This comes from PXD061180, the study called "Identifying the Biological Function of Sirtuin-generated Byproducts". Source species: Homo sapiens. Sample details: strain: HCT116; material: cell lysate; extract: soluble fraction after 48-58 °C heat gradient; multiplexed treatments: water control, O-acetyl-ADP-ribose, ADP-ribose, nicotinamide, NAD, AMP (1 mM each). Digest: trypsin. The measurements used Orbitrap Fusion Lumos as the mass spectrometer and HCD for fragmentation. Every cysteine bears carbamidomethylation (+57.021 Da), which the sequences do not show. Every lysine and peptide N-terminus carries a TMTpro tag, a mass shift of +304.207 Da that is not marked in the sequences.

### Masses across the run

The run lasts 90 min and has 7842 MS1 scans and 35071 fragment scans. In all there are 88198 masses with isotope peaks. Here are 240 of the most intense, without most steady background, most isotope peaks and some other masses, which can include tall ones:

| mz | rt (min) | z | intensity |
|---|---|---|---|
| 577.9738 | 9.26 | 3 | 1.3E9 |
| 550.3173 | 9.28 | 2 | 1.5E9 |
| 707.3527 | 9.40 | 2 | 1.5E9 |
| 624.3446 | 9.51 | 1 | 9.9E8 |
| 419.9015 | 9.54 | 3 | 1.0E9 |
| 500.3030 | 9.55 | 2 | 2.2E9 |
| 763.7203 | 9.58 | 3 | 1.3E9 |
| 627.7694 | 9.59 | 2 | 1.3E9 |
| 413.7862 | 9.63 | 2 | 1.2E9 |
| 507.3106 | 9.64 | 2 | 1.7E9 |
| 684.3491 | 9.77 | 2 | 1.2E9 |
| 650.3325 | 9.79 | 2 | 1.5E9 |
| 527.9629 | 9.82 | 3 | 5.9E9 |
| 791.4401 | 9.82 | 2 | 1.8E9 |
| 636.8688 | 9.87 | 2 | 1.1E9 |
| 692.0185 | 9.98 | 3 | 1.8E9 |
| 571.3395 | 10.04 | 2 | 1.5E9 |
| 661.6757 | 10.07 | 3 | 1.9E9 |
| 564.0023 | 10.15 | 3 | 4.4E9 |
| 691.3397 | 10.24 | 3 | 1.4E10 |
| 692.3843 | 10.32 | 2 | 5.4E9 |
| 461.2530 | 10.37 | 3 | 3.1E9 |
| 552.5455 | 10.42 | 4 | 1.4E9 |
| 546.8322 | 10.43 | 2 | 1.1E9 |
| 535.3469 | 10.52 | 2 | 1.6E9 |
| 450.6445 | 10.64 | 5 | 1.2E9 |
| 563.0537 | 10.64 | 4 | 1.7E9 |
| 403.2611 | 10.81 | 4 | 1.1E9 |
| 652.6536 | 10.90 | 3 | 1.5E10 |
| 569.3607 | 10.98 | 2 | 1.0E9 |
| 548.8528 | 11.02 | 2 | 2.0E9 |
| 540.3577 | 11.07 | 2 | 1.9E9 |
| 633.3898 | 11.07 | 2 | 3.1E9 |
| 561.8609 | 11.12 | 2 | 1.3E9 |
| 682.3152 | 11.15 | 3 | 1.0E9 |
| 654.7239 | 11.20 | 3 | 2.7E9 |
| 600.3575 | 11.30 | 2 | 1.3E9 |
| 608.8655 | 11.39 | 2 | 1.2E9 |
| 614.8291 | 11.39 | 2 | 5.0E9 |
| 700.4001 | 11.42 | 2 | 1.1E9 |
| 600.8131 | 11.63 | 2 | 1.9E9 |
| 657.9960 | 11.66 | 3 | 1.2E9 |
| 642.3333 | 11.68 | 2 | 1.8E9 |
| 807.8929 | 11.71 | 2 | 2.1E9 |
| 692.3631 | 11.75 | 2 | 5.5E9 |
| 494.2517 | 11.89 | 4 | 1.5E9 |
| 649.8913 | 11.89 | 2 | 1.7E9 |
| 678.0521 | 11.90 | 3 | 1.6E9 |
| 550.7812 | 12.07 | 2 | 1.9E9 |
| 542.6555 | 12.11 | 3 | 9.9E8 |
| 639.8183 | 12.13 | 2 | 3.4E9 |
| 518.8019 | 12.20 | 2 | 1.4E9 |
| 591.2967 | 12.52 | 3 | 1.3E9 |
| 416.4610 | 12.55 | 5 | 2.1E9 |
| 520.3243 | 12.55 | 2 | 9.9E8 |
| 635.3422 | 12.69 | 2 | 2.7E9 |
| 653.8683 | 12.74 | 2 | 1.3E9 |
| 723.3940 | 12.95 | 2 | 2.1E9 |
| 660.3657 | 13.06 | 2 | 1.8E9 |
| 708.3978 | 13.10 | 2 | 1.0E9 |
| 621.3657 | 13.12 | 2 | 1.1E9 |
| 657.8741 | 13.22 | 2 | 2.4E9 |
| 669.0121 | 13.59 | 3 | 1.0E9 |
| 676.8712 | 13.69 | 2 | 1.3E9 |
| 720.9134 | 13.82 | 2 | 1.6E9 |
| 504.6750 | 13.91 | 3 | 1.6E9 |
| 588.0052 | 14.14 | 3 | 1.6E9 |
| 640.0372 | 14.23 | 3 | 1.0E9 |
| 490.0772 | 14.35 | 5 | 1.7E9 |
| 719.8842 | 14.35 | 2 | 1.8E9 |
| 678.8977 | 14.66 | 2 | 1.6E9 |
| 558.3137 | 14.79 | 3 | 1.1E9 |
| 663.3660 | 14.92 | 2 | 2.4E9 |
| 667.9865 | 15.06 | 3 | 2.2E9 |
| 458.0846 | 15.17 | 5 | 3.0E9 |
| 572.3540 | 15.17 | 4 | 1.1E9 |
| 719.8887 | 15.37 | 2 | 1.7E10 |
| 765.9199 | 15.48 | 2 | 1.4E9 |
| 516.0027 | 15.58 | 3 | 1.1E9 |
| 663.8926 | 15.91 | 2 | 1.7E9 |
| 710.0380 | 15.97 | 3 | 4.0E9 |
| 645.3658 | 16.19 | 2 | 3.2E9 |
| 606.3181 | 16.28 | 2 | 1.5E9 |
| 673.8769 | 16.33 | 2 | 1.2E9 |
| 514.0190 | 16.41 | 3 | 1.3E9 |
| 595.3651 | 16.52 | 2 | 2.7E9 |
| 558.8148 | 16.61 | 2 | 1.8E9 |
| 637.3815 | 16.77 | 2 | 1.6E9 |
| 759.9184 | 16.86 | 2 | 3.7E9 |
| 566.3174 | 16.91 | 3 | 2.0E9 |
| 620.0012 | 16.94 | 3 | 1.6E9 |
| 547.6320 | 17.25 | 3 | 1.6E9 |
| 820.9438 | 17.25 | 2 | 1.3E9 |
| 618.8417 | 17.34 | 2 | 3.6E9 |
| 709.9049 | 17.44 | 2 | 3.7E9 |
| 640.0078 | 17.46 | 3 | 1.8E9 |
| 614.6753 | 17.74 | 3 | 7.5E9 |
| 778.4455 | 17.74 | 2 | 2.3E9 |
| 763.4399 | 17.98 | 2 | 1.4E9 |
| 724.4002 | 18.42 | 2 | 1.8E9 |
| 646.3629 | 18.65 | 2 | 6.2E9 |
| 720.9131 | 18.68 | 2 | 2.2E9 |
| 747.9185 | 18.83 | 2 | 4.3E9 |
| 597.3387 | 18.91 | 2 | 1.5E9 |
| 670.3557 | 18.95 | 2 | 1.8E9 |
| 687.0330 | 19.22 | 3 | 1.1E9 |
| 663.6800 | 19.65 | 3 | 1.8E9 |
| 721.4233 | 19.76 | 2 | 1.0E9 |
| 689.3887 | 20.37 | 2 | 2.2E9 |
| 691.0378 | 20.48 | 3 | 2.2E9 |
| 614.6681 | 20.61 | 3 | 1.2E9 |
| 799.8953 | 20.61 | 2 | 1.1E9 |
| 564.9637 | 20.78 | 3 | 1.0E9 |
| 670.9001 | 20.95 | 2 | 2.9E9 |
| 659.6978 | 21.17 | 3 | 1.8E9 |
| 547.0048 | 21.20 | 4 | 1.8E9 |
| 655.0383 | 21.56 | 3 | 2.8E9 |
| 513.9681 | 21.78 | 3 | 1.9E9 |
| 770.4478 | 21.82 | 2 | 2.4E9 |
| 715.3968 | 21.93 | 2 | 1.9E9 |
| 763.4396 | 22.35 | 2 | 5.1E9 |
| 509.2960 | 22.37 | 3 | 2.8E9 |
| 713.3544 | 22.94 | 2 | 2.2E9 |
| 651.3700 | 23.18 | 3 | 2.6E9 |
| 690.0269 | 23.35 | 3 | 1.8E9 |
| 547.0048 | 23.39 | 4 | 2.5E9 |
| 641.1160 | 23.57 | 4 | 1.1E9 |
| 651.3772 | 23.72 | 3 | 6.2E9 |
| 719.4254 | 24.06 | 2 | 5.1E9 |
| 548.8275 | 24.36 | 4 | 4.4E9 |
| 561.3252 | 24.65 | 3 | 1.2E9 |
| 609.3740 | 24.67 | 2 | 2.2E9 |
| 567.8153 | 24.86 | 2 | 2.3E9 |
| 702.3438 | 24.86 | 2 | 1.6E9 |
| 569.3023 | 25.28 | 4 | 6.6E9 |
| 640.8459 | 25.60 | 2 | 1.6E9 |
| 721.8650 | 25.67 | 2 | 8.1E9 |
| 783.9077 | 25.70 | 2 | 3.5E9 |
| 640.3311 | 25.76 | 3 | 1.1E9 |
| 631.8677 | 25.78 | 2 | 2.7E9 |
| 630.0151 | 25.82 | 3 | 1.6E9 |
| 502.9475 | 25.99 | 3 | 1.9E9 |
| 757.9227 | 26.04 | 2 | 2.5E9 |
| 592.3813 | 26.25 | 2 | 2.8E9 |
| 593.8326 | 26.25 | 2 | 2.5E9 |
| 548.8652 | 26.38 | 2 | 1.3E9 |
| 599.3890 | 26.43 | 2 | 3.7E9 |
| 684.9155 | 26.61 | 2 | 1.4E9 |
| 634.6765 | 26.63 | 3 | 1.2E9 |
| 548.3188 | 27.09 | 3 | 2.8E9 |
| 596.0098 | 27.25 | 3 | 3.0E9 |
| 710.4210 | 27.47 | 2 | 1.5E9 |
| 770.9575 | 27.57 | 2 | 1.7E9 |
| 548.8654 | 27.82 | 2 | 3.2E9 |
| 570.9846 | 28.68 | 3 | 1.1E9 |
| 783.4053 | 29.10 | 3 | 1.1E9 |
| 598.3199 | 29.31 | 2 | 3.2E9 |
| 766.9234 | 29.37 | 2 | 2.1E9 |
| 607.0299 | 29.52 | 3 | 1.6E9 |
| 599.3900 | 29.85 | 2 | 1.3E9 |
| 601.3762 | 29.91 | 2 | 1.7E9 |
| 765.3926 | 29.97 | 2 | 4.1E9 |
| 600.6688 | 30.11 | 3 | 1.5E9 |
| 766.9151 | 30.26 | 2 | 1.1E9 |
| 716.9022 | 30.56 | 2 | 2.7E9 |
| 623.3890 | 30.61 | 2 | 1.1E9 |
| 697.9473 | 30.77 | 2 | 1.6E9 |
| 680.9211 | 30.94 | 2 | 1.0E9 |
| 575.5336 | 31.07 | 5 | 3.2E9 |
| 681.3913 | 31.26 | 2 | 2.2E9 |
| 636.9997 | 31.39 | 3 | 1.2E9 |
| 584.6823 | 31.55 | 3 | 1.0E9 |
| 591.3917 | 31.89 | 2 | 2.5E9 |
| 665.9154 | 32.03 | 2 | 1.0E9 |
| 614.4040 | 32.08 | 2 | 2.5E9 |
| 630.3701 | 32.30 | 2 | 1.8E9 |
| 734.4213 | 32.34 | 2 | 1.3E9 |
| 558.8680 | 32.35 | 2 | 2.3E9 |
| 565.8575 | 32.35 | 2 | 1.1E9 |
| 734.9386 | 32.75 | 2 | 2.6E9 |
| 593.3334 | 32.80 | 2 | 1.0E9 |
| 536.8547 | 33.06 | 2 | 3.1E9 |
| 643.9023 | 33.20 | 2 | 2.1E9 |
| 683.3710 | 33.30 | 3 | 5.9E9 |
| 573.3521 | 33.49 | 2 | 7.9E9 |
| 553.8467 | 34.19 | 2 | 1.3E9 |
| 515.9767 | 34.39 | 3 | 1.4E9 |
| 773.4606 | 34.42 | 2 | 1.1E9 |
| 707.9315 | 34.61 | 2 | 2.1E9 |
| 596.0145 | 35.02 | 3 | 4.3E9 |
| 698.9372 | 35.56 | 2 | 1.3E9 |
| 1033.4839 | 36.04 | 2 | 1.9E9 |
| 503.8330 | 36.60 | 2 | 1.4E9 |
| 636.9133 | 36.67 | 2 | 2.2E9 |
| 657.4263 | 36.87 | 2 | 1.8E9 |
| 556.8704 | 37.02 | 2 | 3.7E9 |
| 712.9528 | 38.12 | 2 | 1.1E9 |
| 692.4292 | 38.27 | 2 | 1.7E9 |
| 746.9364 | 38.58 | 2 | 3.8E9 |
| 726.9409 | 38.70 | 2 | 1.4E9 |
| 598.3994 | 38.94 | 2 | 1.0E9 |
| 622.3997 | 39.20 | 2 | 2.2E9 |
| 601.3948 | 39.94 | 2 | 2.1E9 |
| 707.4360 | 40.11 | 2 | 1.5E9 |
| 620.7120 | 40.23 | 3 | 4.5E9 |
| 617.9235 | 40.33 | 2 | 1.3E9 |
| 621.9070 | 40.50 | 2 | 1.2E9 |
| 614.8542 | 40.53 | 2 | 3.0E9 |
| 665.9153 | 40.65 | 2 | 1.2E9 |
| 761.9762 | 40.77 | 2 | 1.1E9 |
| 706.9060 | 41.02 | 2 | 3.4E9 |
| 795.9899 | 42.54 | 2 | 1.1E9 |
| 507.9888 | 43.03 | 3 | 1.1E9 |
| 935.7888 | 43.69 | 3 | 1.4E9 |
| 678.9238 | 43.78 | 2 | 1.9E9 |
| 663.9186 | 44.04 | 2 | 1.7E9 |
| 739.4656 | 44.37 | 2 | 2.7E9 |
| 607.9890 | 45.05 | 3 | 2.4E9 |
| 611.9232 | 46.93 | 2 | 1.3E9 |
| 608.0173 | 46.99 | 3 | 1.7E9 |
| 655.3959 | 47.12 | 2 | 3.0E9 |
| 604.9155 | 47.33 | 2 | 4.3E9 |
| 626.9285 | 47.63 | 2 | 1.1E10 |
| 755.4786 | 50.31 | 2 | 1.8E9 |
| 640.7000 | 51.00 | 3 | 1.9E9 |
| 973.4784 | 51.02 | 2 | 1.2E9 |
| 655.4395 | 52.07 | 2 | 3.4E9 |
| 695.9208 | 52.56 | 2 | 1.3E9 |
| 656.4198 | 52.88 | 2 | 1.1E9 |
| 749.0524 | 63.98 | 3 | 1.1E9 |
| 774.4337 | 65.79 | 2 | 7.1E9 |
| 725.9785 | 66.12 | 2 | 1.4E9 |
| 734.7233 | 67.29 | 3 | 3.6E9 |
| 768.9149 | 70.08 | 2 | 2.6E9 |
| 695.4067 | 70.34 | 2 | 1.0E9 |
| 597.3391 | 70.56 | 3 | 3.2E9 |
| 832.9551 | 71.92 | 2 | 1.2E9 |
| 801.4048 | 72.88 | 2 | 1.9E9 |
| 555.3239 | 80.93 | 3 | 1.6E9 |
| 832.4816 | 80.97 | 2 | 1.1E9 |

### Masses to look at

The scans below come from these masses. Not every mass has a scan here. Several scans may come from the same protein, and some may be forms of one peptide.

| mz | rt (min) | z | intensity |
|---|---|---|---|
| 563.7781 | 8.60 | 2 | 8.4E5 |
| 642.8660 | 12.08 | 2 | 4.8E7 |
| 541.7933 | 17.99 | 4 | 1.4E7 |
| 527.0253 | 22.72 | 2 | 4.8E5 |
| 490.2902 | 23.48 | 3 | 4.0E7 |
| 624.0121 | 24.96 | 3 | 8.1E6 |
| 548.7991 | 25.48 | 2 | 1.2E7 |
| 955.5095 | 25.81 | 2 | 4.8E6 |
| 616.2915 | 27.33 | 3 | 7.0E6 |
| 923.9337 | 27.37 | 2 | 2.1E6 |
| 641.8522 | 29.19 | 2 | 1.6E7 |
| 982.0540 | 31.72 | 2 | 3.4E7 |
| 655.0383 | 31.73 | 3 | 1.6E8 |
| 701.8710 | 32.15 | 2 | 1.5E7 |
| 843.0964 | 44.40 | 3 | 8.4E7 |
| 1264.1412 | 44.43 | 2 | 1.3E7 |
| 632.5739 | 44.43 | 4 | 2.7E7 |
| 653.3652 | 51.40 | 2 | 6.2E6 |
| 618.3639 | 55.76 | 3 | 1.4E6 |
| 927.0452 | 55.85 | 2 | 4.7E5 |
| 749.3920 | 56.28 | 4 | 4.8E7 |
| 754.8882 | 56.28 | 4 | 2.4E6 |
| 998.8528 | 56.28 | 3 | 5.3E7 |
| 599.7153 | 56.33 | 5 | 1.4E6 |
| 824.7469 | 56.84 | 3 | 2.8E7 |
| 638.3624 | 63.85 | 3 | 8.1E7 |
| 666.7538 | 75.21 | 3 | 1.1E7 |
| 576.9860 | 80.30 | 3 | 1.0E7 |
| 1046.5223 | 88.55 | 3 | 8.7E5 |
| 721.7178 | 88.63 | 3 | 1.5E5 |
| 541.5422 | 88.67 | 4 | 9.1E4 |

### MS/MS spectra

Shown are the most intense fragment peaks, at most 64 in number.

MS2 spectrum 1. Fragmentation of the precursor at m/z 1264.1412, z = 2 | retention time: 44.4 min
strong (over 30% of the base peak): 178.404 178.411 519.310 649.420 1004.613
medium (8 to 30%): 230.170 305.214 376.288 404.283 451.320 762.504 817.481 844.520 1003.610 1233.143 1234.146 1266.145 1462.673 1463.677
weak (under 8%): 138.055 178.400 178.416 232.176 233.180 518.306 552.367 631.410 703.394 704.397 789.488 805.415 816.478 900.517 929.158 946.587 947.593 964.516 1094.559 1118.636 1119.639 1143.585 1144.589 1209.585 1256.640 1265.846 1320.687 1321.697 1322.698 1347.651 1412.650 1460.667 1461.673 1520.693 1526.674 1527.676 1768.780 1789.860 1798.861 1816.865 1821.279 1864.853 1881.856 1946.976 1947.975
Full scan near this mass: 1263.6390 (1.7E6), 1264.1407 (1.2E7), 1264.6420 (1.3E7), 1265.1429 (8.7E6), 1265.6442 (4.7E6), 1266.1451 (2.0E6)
What each peak is: 451.32 -> y1 +K, 552.37 -> y2 +T, 649.42 -> y3 +P, 762.50 -> y4 +L, 946.59 -> y6 +PS, 1003.61 -> y7 +G, 1118.64 -> y8 +D, 1320.69 -> y10 +SD, 404.28 -> b1 +V, 519.31 -> b2 +D, 703.39 -> b4 +PS, 816.48 -> b5 +L, 631.41 -> y3-H2O, 1143.59 -> b8-CH4SO, 1460.67 -> b11-CH4SO, 376.29 -> a1, 305.21 -> tag ion, 947.59 -> y6 iso1
Assignment: VDPSLM[+15.9949]EDSDDGPSLPTK
Reliability: confident, 99%
Source protein: Protein RER1 (RER1, O15258)

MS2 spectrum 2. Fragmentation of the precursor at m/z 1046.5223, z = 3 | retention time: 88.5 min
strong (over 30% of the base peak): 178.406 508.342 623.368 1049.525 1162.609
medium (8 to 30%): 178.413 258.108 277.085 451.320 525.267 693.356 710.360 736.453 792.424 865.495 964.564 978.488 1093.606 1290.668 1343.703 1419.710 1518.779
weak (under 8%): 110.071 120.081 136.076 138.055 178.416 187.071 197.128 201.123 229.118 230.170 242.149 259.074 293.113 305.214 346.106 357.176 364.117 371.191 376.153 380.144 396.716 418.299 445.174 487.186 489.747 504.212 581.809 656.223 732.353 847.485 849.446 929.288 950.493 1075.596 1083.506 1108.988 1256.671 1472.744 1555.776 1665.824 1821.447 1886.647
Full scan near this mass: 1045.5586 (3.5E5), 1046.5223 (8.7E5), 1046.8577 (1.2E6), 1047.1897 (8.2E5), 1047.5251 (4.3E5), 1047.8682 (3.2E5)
What each peak is: 451.32 -> y1 +K, 508.34 -> y2 +G, 623.37 -> y3 +D, 736.45 -> y4 +I, 865.50 -> y5 +E, 964.56 -> y6 +V, 1093.61 -> y7 +E, 1256.67 -> y8 +Y, 1343.70 -> y9 +S, 1472.74 -> y10 +E, 418.30 -> b1 +L, 693.36 -> b3 +CD, 792.42 -> b4 +V, 849.45 -> b5 +G, 978.49 -> b6 +E, 1049.53 -> b7 +A, 1162.61 -> b8 +I, 1290.67 -> b9 +Q, 1419.71 -> b10 +E, 1518.78 -> b11 +V, 1665.82 -> b12 +M[+15.9949], 847.49 -> y5-H2O, 1075.60 -> y7-H2O, 1555.78 -> y11-CH4SO, 950.49 -> a6, 187.07 -> int GE, 201.12 -> int EV-CO, 229.12 -> int EV, 242.15 -> int IQ, 258.11 -> int QE, 259.07 -> int M[+15.9949]E-H2O, 277.09 -> int M[+15.9949]E, 293.11 -> int YE, 346.11 -> int M[+15.9949]ES-H2O, 357.18 -> int QEV, 364.12 -> int M[+15.9949]ES, 371.19 -> int IQE, 376.15 -> int EVM[+15.9949], 380.14 -> int ESY, 504.21 -> int QEVM[+15.9949], 136.08 -> imm(Y), 305.21 -> tag ion
Assignment: LCDVGEAIQEVM[+15.9949]ESYEVEIDGK
Reliability: confident, 99%
Source protein: Methionine aminopeptidase 2 (METAP2, P50579)

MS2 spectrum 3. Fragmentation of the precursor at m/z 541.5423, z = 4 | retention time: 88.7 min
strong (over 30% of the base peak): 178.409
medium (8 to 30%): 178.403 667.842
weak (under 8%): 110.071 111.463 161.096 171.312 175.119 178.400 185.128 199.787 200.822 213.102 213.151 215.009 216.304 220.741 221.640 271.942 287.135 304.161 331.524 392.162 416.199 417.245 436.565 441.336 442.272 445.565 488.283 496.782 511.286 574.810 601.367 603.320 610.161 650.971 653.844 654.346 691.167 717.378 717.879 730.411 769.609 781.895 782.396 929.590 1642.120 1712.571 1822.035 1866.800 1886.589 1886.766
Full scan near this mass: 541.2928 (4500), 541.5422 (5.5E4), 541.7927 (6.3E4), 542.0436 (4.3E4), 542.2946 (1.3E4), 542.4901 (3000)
What each peak is: 175.12 -> y1 +R, 304.16 -> y2 +E, 417.25 -> y3 +I, 488.28 -> y4 +A, 601.37 -> y5 +L, 730.41 -> y6 +E, 442.27 -> b1 +H, 221.64 -> b1^2, 574.81 -> b8^2, 603.32 -> b9^2 +G, 667.84 -> b10^2 +E, 445.57 -> b10^3, 717.38 -> b11^2 +V, 781.90 -> b12^2 +E, 287.14 -> y2-NH3, 110.07 -> imm(H), 717.88 -> b11^2 iso1, 782.40 -> b12^2 iso1
Assignment: HLAQEHAGGEVELAIER
Reliability: confident, 99%
Source protein: Zinc finger protein 579 (ZNF579, Q8NAF0)

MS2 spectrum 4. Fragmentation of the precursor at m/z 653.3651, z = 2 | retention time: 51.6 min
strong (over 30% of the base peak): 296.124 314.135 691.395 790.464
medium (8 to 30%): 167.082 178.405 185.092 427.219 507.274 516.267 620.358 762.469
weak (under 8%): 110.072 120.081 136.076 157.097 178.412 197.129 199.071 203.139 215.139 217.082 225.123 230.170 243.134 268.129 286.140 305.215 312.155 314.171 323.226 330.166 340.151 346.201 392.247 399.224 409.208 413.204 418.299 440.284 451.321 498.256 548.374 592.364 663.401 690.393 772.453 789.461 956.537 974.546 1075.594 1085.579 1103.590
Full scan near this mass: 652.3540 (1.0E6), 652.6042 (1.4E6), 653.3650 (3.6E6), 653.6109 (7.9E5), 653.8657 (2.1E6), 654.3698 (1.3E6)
What each peak is: 203.14 -> y2 +LA, 516.27 -> y5 +PSE, 392.25 -> b1 +S, 507.27 -> b2 +D, 620.36 -> b3 +L, 691.40 -> b4 +A, 790.46 -> b5 +V, 974.55 -> b7 +PS, 1103.59 -> b8 +E, 314.17 -> y3-H2O, 498.26 -> y5-H2O, 772.45 -> b5-H2O, 956.54 -> b7-H2O, 1085.58 -> b8-H2O, 592.36 -> a3, 663.40 -> a4, 762.47 -> a5, 1075.59 -> a8, 157.10 -> int PS-CO, 167.08 -> int PS-H2O, 185.09 -> int PS, 197.13 -> int VP, 199.07 -> int SE-H2O, 215.14 -> int EL-CO, 217.08 -> int SE, 225.12 -> int EL-H2O, 243.13 -> int EL, 296.12 -> int PSE-H2O, 312.16 -> int SEL-H2O, 314.14 -> int PSE, 330.17 -> int SEL, 399.22 -> int DLAV, 413.20 -> int VPSE, 427.22 -> int PSEL, 305.22 -> tag ion
Assignment: SDLAVPSELA
Reliability: confident, 99%
Source protein: Galectin-3-binding protein (LGALS3BP, Q08380)

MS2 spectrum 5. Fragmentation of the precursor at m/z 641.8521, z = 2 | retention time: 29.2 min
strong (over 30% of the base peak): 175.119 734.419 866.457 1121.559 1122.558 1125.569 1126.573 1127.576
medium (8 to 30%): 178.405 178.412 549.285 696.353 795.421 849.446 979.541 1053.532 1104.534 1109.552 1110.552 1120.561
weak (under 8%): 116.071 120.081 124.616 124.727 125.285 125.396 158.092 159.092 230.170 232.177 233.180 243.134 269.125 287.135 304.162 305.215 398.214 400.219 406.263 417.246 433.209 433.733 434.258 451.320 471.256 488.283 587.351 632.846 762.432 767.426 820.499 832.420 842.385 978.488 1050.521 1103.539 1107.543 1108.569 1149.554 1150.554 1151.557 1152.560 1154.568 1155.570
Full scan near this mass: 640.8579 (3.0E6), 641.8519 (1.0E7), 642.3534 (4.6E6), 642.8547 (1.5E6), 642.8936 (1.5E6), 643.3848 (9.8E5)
What each peak is: 175.12 -> y1 +R, 304.16 -> y2 +E, 417.25 -> y3 +L, 488.28 -> y4 +A, 587.35 -> y5 +V, 734.42 -> y6 +F, 849.45 -> y7 +D, 434.26 -> b1 +E, 549.29 -> b2 +D, 696.35 -> b3 +F, 795.42 -> b4 +V, 866.46 -> b5 +A, 979.54 -> b6 +L, 158.09 -> y1-NH3, 287.14 -> y2-NH3, 400.22 -> y3-NH3, 471.26 -> y4-NH3, 832.42 -> y7-NH3, 406.26 -> a1, 767.43 -> a4, 632.85 -> precursor-H2O^2, 433.21 -> int DFVA, 120.08 -> imm(F), 305.22 -> tag ion
Assignment: EDFVALER
Reliability: confident, 99%
Source protein: Ribonuclease H1 (RNASEH1, O60930)

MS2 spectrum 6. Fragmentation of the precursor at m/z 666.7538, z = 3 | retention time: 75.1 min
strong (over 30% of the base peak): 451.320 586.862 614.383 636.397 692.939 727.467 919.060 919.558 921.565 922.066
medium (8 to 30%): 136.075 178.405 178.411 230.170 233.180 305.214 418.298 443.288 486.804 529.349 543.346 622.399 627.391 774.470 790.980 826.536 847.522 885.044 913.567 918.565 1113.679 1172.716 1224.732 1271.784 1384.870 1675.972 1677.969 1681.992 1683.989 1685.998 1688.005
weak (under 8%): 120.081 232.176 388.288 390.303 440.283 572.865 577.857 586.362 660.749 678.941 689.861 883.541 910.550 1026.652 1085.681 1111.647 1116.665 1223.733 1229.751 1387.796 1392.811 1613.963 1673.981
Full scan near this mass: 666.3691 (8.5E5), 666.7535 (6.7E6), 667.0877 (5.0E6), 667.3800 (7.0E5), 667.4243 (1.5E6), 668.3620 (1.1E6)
What each peak is: none made
Assignment: unidentified

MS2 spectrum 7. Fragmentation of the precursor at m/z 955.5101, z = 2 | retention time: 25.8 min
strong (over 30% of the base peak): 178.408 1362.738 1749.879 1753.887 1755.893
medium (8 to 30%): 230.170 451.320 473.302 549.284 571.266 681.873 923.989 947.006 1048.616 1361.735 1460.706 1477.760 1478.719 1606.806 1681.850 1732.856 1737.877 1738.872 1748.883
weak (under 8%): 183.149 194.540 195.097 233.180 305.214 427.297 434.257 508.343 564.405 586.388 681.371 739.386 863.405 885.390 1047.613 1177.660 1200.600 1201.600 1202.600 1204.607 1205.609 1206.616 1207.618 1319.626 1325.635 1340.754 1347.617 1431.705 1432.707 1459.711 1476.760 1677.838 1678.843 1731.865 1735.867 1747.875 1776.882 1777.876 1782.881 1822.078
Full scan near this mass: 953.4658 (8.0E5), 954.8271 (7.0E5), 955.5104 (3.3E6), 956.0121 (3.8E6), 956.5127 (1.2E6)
What each peak is: 451.32 -> y1 +K, 564.41 -> y2 +I, 1361.74 -> y9, 681.37 -> y9^2, 1476.76 -> y10 +D, 434.26 -> b1 +E, 549.28 -> b2 +D, 885.39 -> b5 +GQE[+21.9819], 1459.71 -> b10, 1431.71 -> a10, 947.01 -> precursor-NH3^2, 305.21 -> tag ion
Assignment: EDGQEYAQVIK plus a sodium ion in place of a proton (+21.982 Da), site not determined
Reliability: unlikely, 30%
Source protein: Eukaryotic translation initiation factor 1A, Y-chromosomal (EIF1AY, O14602) (or a close relative), if the peptide is right

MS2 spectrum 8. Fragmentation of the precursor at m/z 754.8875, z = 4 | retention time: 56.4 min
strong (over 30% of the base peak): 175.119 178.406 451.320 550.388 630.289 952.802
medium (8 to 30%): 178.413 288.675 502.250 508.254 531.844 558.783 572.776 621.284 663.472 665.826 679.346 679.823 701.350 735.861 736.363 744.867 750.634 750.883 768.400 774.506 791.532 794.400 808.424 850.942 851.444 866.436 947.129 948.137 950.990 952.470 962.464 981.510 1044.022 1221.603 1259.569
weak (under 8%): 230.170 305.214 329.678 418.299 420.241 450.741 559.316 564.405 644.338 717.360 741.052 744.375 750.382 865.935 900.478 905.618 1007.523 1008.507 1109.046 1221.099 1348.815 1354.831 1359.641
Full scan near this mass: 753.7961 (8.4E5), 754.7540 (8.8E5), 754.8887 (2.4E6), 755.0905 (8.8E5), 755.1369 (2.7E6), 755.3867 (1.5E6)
What each peak is: 175.12 -> y1 +R, 768.40 -> y7, 981.51 -> y9 +NV, 808.42 -> y15^2, 865.94 -> y16^2 +D, 950.99 -> y18^2 +GI, 1008.51 -> y19^2 +D, 1044.02 -> y20^2 +A, 1221.10 -> y23^2 +PQE, 866.44 -> y24^3 +R, 420.24 -> b1 +D, 288.68 -> b2^2 +R, 558.78 -> b7^2, 701.35 -> b10^2 +GID, 744.87 -> b11^2 +S, 794.40 -> b12^2 +V, 850.94 -> b13^2 +I, 900.48 -> b14^2 +V, 559.32 -> b2-NH3, 735.86 -> b11-H2O^2, 750.38 -> precursor-H2O^4, 750.63 -> precursor-NH3^4, 305.21 -> tag ion, 736.36 -> b11-H2O^2 iso1, 750.88 -> precursor-NH3^4 iso1, 851.44 -> b13^2 iso1, 1221.60 -> y23^2 iso1
Assignment: DRPQEADGIDSVIVVDNVPQVGPDR and a sodium ion in place of a proton (+21.982 Da), position not fixed by the fragments
Reliability: probable, 90%
Source protein: Eukaryotic translation initiation factor 3 subunit B (EIF3B, P55884)

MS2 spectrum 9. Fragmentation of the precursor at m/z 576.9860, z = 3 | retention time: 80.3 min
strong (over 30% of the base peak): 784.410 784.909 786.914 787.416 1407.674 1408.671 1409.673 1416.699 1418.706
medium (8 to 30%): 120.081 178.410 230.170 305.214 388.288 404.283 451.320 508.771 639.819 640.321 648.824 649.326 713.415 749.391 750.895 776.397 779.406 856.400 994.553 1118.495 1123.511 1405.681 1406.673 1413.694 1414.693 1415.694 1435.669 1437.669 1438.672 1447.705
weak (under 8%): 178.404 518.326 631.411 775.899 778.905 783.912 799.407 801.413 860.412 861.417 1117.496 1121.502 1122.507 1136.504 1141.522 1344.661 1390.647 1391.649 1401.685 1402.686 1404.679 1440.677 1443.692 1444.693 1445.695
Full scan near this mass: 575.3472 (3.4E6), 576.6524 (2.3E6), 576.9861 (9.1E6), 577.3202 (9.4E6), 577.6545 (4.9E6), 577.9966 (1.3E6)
What each peak is: 451.32 -> y1 +K, 713.42 -> y3 +FD, 404.28 -> b1 +V, 518.33 -> b2 +N, 631.41 -> b3 +L, 120.08 -> imm(F), 305.21 -> tag ion
Assignment: VNLFTDFDK and a sodium ion in place of a proton (+21.982 Da), position not fixed by the fragments
Reliability: possible, 40%
Source protein: Eukaryotic translation initiation factor 3 subunit B (EIF3B, P55884), if the peptide is right

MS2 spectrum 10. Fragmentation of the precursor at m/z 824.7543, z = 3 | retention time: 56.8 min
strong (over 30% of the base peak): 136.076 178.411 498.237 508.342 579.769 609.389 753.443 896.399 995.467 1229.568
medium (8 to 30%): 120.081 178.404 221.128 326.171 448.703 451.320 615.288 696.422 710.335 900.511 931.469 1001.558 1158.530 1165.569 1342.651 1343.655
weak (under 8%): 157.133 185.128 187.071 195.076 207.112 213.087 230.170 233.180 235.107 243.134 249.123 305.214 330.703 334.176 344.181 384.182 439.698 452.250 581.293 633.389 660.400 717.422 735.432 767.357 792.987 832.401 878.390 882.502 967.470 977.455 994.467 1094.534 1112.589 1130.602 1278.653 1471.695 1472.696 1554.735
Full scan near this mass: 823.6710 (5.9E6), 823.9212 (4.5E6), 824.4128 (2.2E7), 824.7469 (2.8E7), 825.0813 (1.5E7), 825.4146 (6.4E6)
What each peak is: 451.32 -> y1 +K, 508.34 -> y2 +G, 609.39 -> y3 +T, 696.42 -> y4 +S, 753.44 -> y5 +G, 900.51 -> y6 +F, 1001.56 -> y7 +T, 1130.60 -> y8 +E, 452.25 -> b1 +M[+15.9949], 581.29 -> b2 +E, 710.34 -> b3 +E, 767.36 -> b4 +G, 896.40 -> b5 +E, 995.47 -> b6 +V, 1158.53 -> b7 +Y, 1229.57 -> b8 +A, 1342.65 -> b9 +I, 1471.70 -> b10 +E, 735.43 -> y5-H2O, 882.50 -> y6-H2O, 1112.59 -> y8-H2O, 832.40 -> b5-CH4SO, 878.39 -> b5-H2O, 931.47 -> b6-CH4SO, 977.46 -> b6-H2O, 1094.53 -> b7-CH4SO, 1165.57 -> b8-CH4SO, 1278.65 -> b9-CH4SO, 1554.74 -> b11-H2O, 967.47 -> a6, 157.13 -> int AI-CO, 185.13 -> int AI, 187.07 -> int EG, 207.11 -> int YA-CO, 221.13 -> int TF-CO, 235.11 -> int YA, 243.13 -> int IE, 249.12 -> int TF, 326.17 -> int IET-H2O, 334.18 -> int VYA, 344.18 -> int IET, 120.08 -> imm(F), 136.08 -> imm(Y), 305.21 -> tag ion, 1343.66 -> b9 iso1, 1472.70 -> b10 iso1
Assignment: M[+15.9949]EEGEVYAIETFGSTGK
Reliability: confident, 99%
Source protein: Methionine aminopeptidase 2 (METAP2, P50579)

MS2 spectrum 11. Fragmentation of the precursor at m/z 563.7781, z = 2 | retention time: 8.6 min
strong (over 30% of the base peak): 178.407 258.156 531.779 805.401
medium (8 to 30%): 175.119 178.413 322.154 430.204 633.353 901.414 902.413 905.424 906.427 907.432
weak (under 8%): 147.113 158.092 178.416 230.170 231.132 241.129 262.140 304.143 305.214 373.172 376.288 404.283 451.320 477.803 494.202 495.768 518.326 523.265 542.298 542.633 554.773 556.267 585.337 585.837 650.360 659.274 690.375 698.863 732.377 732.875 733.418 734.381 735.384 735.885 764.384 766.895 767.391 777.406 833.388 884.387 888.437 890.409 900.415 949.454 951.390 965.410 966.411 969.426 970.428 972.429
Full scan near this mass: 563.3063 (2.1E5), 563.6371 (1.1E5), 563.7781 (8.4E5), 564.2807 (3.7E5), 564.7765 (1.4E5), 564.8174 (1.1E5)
What each peak is: 175.12 -> y1 +R, 322.15 -> y2 +M[+15.9949], 494.20 -> y4 +GD, 404.28 -> b1 +V, 518.33 -> b2 +N, 633.35 -> b3 +D, 690.38 -> b4 +G, 805.40 -> b5 +D, 158.09 -> y1-NH3, 258.16 -> y2-CH4SO, 304.14 -> y2-H2O, 430.20 -> y4-CH4SO, 659.27 -> y6-CH4SO, 888.44 -> b6-CH4SO, 376.29 -> a1, 777.41 -> a5, 531.78 -> precursor-CH4SO^2, 554.77 -> precursor-H2O^2, 305.21 -> tag ion
Assignment: VNDGDM[+15.9949]R
Reliability: confident, 99%
Source protein: Galectin-3-binding protein (LGALS3BP, Q08380)

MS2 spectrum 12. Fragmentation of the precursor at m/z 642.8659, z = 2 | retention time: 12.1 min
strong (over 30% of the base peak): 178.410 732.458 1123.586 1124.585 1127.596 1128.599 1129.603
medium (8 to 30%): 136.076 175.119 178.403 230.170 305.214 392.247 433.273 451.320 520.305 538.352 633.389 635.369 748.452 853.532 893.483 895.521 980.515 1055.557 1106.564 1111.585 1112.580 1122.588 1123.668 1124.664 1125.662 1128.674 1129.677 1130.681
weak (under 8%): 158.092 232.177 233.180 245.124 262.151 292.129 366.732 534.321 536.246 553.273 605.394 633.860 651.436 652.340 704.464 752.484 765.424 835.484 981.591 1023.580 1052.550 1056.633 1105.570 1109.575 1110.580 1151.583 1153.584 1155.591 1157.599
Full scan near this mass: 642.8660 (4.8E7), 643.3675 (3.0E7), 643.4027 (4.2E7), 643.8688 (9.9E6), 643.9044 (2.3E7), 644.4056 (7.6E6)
What each peak is: 175.12 -> y1 +R, 262.15 -> y2 +S, 553.27 -> y4 +YQ, 652.34 -> y5 +V, 765.42 -> y6 +L, 893.48 -> y7 +Q, 392.25 -> b1 +S, 520.31 -> b2 +Q, 633.39 -> b3 +L, 732.46 -> b4 +V, 895.52 -> b5 +Y, 1023.58 -> b6 +Q, 158.09 -> y1-NH3, 245.12 -> y2-NH3, 536.25 -> y4-NH3, 605.39 -> a3, 704.46 -> a4, 633.86 -> precursor-H2O^2, 136.08 -> imm(Y), 305.21 -> tag ion
Assignment: SQLVYQSR
Reliability: confident, 99%
Source protein: Galectin-3-binding protein (LGALS3BP, Q08380)

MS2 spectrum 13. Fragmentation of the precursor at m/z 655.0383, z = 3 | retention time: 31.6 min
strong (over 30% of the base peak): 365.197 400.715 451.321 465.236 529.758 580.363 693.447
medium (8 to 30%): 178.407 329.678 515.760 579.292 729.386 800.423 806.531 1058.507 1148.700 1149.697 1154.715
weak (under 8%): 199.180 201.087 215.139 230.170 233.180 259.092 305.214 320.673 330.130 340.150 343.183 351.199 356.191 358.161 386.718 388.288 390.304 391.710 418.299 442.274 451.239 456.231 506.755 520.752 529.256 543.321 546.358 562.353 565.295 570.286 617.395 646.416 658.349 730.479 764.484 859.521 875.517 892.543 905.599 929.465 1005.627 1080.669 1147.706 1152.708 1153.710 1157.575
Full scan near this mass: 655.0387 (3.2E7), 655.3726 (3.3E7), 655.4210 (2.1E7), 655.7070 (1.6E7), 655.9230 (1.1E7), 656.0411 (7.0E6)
What each peak is: 451.32 -> y1 +K, 580.36 -> y2 +E, 693.45 -> y3 +L, 806.53 -> y4 +L, 905.60 -> y5 +V, 442.27 -> b1 +H, 543.32 -> b2 +T, 658.35 -> b3 +D, 329.68 -> b3^2, 729.39 -> b4 +A, 365.20 -> b4^2, 800.42 -> b5 +A, 400.72 -> b5^2, 929.47 -> b6 +E, 465.24 -> b6^2, 1058.51 -> b7 +E, 529.76 -> b7^2, 1157.58 -> b8 +V, 579.29 -> b8^2, 562.35 -> y2-H2O, 320.67 -> b3-H2O^2, 356.19 -> b4-H2O^2, 391.71 -> b5-H2O^2, 456.23 -> b6-H2O^2, 520.75 -> b7-H2O^2, 570.29 -> b8-H2O^2, 201.09 -> int AE, 259.09 -> int EE, 330.13 -> int AEE, 340.15 -> int EEV-H2O, 358.16 -> int EEV, 305.21 -> tag ion
Assignment: HTDAAEEVLLEK
Reliability: confident, 99%
Source protein: 3-hydroxyisobutyryl-CoA hydrolase, mitochondrial (HIBCH, Q6NVY1)

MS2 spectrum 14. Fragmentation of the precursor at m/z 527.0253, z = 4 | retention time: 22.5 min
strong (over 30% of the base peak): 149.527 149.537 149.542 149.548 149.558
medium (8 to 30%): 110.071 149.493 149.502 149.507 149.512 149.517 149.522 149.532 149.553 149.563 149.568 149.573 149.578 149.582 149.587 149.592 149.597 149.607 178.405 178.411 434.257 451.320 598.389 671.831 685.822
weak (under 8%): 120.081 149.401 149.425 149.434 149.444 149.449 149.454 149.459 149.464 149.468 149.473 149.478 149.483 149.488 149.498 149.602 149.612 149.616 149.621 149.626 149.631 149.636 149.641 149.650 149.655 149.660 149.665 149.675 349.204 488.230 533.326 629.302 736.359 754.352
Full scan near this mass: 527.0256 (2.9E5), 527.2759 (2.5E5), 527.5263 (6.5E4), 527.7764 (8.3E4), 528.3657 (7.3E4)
What each peak is: 451.32 -> y1 +K, 598.39 -> y2 +F, 736.36 -> y9^2, 434.26 -> b1 +E, 533.33 -> b2 +V, 754.35 -> b10^2, 110.07 -> imm(H), 120.08 -> imm(F)
Assignment: EVTEEDLNNHFK, carrying a sodium ion in place of a proton (+21.982 Da) at an undetermined site
Reliability: possible, 40%
Source protein: 3-hydroxyisobutyryl-CoA hydrolase, mitochondrial (HIBCH, Q6NVY1), if the peptide is right

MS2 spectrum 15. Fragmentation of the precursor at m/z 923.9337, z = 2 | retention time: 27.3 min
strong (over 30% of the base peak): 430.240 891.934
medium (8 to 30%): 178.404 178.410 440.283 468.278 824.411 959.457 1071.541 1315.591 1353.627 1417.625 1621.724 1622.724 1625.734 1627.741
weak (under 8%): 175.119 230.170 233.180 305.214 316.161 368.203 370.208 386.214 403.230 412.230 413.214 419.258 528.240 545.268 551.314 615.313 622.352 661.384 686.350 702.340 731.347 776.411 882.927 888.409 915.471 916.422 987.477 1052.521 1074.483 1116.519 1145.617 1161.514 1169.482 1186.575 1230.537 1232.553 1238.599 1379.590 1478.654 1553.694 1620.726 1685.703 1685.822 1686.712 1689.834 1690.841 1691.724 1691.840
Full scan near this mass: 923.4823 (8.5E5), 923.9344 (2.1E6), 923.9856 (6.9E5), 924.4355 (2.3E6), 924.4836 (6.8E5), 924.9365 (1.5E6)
What each peak is: 175.12 -> y1 +R, 430.24 -> y4 +PTG, 545.27 -> y5 +D, 731.35 -> y6 +W, 959.46 -> y8 +VE, 1074.48 -> y9 +D, 1161.51 -> y10 +S, 1232.55 -> y11 +A, 1379.59 -> y12 +M[+15.9949], 468.28 -> b1 +Y, 615.31 -> b2 +M[+15.9949], 686.35 -> b3 +A, 888.41 -> b5 +SD, 987.48 -> b6 +V, 1116.52 -> b7 +E, 1417.63 -> b9 +WD, 316.16 -> y3-NH3, 412.23 -> y4-H2O, 413.21 -> y4-NH3, 528.24 -> y5-NH3, 1315.59 -> y12-CH4SO, 551.31 -> b2-CH4SO, 622.35 -> b3-CH4SO, 824.41 -> b5-CH4SO, 1052.52 -> b7-CH4SO, 1238.60 -> b8-CH4SO, 1353.63 -> b9-CH4SO, 440.28 -> a1, 891.93 -> precursor-CH4SO^2, 305.21 -> tag ion
Assignment: YM[+15.9949]ASDVEWDPTGR
Reliability: confident, 99%
Source protein: Eukaryotic translation initiation factor 3 subunit B (EIF3B, P55884)

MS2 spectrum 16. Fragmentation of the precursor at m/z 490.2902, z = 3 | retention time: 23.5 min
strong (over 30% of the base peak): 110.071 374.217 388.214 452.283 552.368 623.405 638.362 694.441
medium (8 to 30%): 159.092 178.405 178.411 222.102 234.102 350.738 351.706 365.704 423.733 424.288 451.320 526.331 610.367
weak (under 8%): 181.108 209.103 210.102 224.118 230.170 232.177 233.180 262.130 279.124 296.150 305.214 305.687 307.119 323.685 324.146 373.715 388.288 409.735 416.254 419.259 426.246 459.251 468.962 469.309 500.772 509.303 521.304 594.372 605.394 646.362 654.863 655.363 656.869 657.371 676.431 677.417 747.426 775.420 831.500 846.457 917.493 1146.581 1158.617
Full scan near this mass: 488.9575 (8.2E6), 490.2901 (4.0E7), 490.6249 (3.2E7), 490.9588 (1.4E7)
What each peak is: 451.32 -> y1 +K, 552.37 -> y2 +T, 623.41 -> y3 +A, 694.44 -> y4 +A, 831.50 -> y5 +H, 416.25 -> y5^2, 452.28 -> b1 +F, 638.36 -> b2 +W, 775.42 -> b3 +H, 388.21 -> b3^2, 846.46 -> b4 +A, 423.73 -> b4^2, 917.49 -> b5 +A, 459.25 -> b5^2, 605.39 -> y3-H2O, 676.43 -> y4-H2O, 677.42 -> y4-NH3, 500.77 -> b6-H2O^2, 424.29 -> a1, 610.37 -> a2, 747.43 -> a3, 181.11 -> int HA-CO, 209.10 -> int HA, 296.15 -> int WH-CO, 324.15 -> int WH, 110.07 -> imm(H), 159.09 -> imm(W), 305.21 -> tag ion
Assignment: FWHAATK
Reliability: confident, 99%
Source protein: Protein RER1 (RER1, O15258)

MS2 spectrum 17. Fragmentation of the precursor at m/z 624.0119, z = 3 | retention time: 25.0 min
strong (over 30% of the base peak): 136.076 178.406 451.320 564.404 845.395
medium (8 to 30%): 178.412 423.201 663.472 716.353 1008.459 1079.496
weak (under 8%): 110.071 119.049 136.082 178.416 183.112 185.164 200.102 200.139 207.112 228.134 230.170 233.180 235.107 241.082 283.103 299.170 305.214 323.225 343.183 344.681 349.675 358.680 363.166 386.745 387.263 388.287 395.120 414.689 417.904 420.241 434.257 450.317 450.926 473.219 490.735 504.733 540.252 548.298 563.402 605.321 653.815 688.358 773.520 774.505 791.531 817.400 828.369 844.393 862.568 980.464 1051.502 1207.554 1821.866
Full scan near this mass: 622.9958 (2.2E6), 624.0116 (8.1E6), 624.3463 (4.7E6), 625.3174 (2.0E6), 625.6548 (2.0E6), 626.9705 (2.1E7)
What each peak is: 451.32 -> y1 +K, 564.40 -> y2 +I, 663.47 -> y3 +V, 791.53 -> y4 +Q, 862.57 -> y5 +A, 434.26 -> b1 +E, 716.35 -> b4 +D[-18.0106]GQ, 845.40 -> b5 +E, 1008.46 -> b6 +Y, 1079.50 -> b7 +A, 1207.55 -> b8 +Q, 773.52 -> y4-H2O, 774.51 -> y4-NH3, 828.37 -> b5-NH3, 688.36 -> a4, 817.40 -> a5, 980.46 -> a6, 1051.50 -> a7, 200.10 -> int AQ, 200.14 -> int QV-CO, 207.11 -> int YA-CO, 228.13 -> int QV, 235.11 -> int YA, 283.10 -> int D[-18.0106]GQ, 299.17 -> int AQV, 363.17 -> int YAQ, 136.08 -> imm(Y), 305.21 -> tag ion
Assignment: ED[-18.0106]GQEYAQVIK
Reliability: probable, 85%
Source protein: Eukaryotic translation initiation factor 1A, Y-chromosomal (EIF1AY, O14602) (or a close relative)

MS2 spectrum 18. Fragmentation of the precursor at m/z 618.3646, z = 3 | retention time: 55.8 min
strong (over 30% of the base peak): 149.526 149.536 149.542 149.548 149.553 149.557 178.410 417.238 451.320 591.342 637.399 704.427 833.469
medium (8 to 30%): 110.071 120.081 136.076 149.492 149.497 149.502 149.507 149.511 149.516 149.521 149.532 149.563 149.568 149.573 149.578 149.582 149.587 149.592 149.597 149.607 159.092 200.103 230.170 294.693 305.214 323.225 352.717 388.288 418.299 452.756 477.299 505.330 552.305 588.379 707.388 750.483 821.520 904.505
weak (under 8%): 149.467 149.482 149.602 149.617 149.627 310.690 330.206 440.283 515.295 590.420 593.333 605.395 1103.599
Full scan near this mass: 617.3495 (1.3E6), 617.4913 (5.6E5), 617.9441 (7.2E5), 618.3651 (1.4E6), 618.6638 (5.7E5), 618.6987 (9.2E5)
What each peak is: 451.32 -> y1 +K, 637.40 -> y2 +W, 750.48 -> y3 +L, 821.52 -> y4 +A, 477.30 -> b2 +TA, 591.34 -> b3 +N, 704.43 -> b4 +L, 833.47 -> b5 +E, 904.51 -> b6 +A, 1103.60 -> b8 +QA, 310.69 -> y2-NH3^2, 159.09 -> imm(W), 305.21 -> tag ion
Assignment: TANLEAQALWK
Reliability: confident, 99%
Source protein: Galectin-3-binding protein (LGALS3BP, Q08380)

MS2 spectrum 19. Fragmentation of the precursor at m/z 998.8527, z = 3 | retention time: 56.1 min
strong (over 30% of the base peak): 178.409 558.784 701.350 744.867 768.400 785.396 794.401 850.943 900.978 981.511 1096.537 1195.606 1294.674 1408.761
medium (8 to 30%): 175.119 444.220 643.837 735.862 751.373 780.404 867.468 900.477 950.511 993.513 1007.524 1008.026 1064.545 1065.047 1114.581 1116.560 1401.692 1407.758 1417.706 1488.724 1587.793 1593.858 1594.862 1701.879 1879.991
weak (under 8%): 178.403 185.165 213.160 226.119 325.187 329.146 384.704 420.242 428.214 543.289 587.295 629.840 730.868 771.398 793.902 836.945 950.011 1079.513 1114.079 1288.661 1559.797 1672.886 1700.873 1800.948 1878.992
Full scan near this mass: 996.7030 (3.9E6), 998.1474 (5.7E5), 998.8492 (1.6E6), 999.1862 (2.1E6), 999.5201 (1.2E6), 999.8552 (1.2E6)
Compared with scan 8, the neutral mass is about 21.98 Da lighter. Shared peaks include that scan's b10^2, b11^2, b12^2, b13^2, b14^2, y1, y7 and y9.
What each peak is: 175.12 -> y1 +R, 444.22 -> y4 +GPD, 543.29 -> y5 +V, 768.40 -> y7 +PQ, 384.70 -> y7^2, 867.47 -> y8 +V, 981.51 -> y9 +N, 1096.54 -> y10 +D, 1195.61 -> y11 +V, 1294.67 -> y12 +V, 1407.76 -> y13 +I, 1593.86 -> y15 +SV, 1878.99 -> y18 +GID, 420.24 -> b1 +D, 1116.56 -> b7, 558.78 -> b7^2, 587.30 -> b8^2 +G, 643.84 -> b9^2 +I, 1401.69 -> b10 +D, 701.35 -> b10^2, 1488.72 -> b11 +S, 744.87 -> b11^2, 1587.79 -> b12 +V, 794.40 -> b12^2, 1700.87 -> b13 +I, 850.94 -> b13^2, 900.48 -> b14^2 +V, 950.01 -> b15^2 +V, 1007.52 -> b16^2 +D, 1064.55 -> b17^2 +N, 1114.08 -> b18^2 +V, 751.37 -> y7-NH3, 1079.51 -> y10-NH3, 735.86 -> b11-H2O^2, 785.40 -> b12-H2O^2, 1559.80 -> a12, 1672.89 -> a13, 185.17 -> int VI-CO, 213.16 -> int VI, 226.12 -> int PQ, 325.19 -> int VPQ, 329.15 -> int QEA, 428.21 -> int VVDN, 900.98 -> b14^2 iso1, 950.51 -> b15^2 iso1, 1008.03 -> b16^2 iso1, 1065.05 -> b17^2 iso1, 1114.58 -> b18^2 iso1, 1408.76 -> y13 iso1, 1594.86 -> y15 iso1, 1701.88 -> b13 iso1, 1879.99 -> y18 iso1
Assignment: DRPQEADGIDSVIVVDNVPQVGPDR
Reliability: confident, 99%
Source protein: Eukaryotic translation initiation factor 3 subunit B (EIF3B, P55884)

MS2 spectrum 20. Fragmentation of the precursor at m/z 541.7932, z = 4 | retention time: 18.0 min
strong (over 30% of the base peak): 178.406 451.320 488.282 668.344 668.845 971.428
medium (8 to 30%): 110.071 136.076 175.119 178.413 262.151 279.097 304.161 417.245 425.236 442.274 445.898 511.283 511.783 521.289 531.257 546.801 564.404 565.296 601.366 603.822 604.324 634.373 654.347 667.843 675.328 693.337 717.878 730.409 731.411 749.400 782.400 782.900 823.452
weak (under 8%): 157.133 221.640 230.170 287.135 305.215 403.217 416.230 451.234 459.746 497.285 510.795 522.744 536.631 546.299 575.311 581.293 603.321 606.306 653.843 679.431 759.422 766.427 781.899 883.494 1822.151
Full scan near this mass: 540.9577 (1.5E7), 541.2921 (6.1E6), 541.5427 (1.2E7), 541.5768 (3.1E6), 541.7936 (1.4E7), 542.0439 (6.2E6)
What each peak is: 175.12 -> y1 +R, 304.16 -> y2 +E, 417.25 -> y3 +I, 488.28 -> y4 +A, 601.37 -> y5 +L, 730.41 -> y6 +E, 442.27 -> b1 +H, 221.64 -> b1^2, 883.49 -> b5, 546.30 -> b7^2 +HA, 603.32 -> b9^2 +GG, 667.84 -> b10^2 +E, 781.90 -> b12^2 +VE, 287.14 -> y2-NH3, 110.07 -> imm(H), 305.22 -> tag ion, 546.80 -> b7^2 iso1, 603.82 -> b9^2 iso1, 604.32 -> b9^2 iso2, 668.34 -> b10^2 iso1, 668.85 -> b10^2 iso2, 731.41 -> y6 iso1, 782.40 -> b12^2 iso1, 782.90 -> b12^2 iso2
Assignment: HLAQEHAGGEVELAIER isolated at M+1
Reliability: confident, 99%
Source protein: Zinc finger protein 579 (ZNF579, Q8NAF0)

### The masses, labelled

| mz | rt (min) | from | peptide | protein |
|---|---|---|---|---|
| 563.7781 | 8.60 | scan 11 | VNDGDM[+15.9949]R | LGALS3BP |
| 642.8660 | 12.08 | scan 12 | SQLVYQSR | LGALS3BP |
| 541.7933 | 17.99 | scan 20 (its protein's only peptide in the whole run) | HLAQEHAGGEVELAIER isolated at M+1 | ZNF579 (rests on one peptide) |
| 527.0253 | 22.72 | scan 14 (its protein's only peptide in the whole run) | EVTEEDLNNHFK, carrying a sodium ion in place of a proton (+21.982 Da) at an undetermined site (only a guess) | HIBCH, if the peptide is right (rests on one peptide) |
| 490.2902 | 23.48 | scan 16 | FWHAATK | RER1 |
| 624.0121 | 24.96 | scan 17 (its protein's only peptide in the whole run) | ED[-18.0106]GQEYAQVIK | EIF1AY (or a close relative) (rests on one peptide) |
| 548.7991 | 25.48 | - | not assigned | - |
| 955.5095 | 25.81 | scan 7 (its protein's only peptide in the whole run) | EDGQEYAQVIK and a sodium ion in place of a proton (+21.982 Da), position not fixed by the fragments (only a guess) | EIF1AY (or a close relative), if the peptide is right (rests on one peptide) |
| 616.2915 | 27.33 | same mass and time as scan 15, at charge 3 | YM[+15.9949]ASDVEWDPTGR | EIF3B |
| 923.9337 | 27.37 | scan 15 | YM[+15.9949]ASDVEWDPTGR | EIF3B |
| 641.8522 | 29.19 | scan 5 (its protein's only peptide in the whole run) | EDFVALER | RNASEH1 (rests on one peptide) |
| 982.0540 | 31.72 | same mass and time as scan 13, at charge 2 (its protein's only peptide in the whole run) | HTDAAEEVLLEK | HIBCH (rests on one peptide) |
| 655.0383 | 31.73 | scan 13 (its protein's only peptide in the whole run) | HTDAAEEVLLEK | HIBCH (rests on one peptide) |
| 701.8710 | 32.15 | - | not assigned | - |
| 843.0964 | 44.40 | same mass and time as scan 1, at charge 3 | VDPSLM[+15.9949]EDSDDGPSLPTK | RER1 |
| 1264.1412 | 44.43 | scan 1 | VDPSLM[+15.9949]EDSDDGPSLPTK | RER1 |
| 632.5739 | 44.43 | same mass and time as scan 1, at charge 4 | VDPSLM[+15.9949]EDSDDGPSLPTK | RER1 |
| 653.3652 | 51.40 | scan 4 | SDLAVPSELA | LGALS3BP |
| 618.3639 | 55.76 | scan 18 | TANLEAQALWK | LGALS3BP |
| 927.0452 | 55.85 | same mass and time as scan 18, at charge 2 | TANLEAQALWK | LGALS3BP |
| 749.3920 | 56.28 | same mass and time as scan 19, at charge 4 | DRPQEADGIDSVIVVDNVPQVGPDR | EIF3B |
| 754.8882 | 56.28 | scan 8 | DRPQEADGIDSVIVVDNVPQVGPDR, carrying a sodium ion in place of a proton (+21.982 Da) at an undetermined site | EIF3B |
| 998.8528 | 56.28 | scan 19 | DRPQEADGIDSVIVVDNVPQVGPDR | EIF3B |
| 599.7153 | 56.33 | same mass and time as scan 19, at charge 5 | DRPQEADGIDSVIVVDNVPQVGPDR | EIF3B |
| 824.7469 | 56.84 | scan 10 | M[+15.9949]EEGEVYAIETFGSTGK | METAP2 |
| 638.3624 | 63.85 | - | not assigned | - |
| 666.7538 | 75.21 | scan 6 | not assigned | - |
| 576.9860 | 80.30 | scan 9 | VNLFTDFDK and a sodium ion in place of a proton (+21.982 Da), position not fixed by the fragments (only a guess) | EIF3B, if the peptide is right |
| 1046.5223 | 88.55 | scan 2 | LCDVGEAIQEVM[+15.9949]ESYEVEIDGK | METAP2 |
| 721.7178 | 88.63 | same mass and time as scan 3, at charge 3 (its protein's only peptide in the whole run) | HLAQEHAGGEVELAIER | ZNF579 (rests on one peptide) |
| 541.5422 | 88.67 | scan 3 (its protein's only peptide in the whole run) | HLAQEHAGGEVELAIER | ZNF579 (rests on one peptide) |

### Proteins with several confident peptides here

- Scans 1 and 16: 2 peptides of Protein RER1 (RER1, O15258). These scans cover residues 87-104 and 121-127 of its 196 residues.
- Scans 2 and 10: 2 peptides of Methionine aminopeptidase 2 (METAP2, P50579). These scans cover residues 297-318 and 355-371 of its 478 residues.
- Scans 4, 11, 12 and 18: 4 peptides of Galectin-3-binding protein (LGALS3BP, Q08380). These scans cover residues 19-25, 177-187, 311-320 and 428-435 of its 585 residues.
- Scans 8, 15 and 19: 2 peptides of Eukaryotic translation initiation factor 3 subunit B (EIF3B, P55884). These scans cover residues 175-199 and 652-664 of its 814 residues. Scan 9 may belong here too.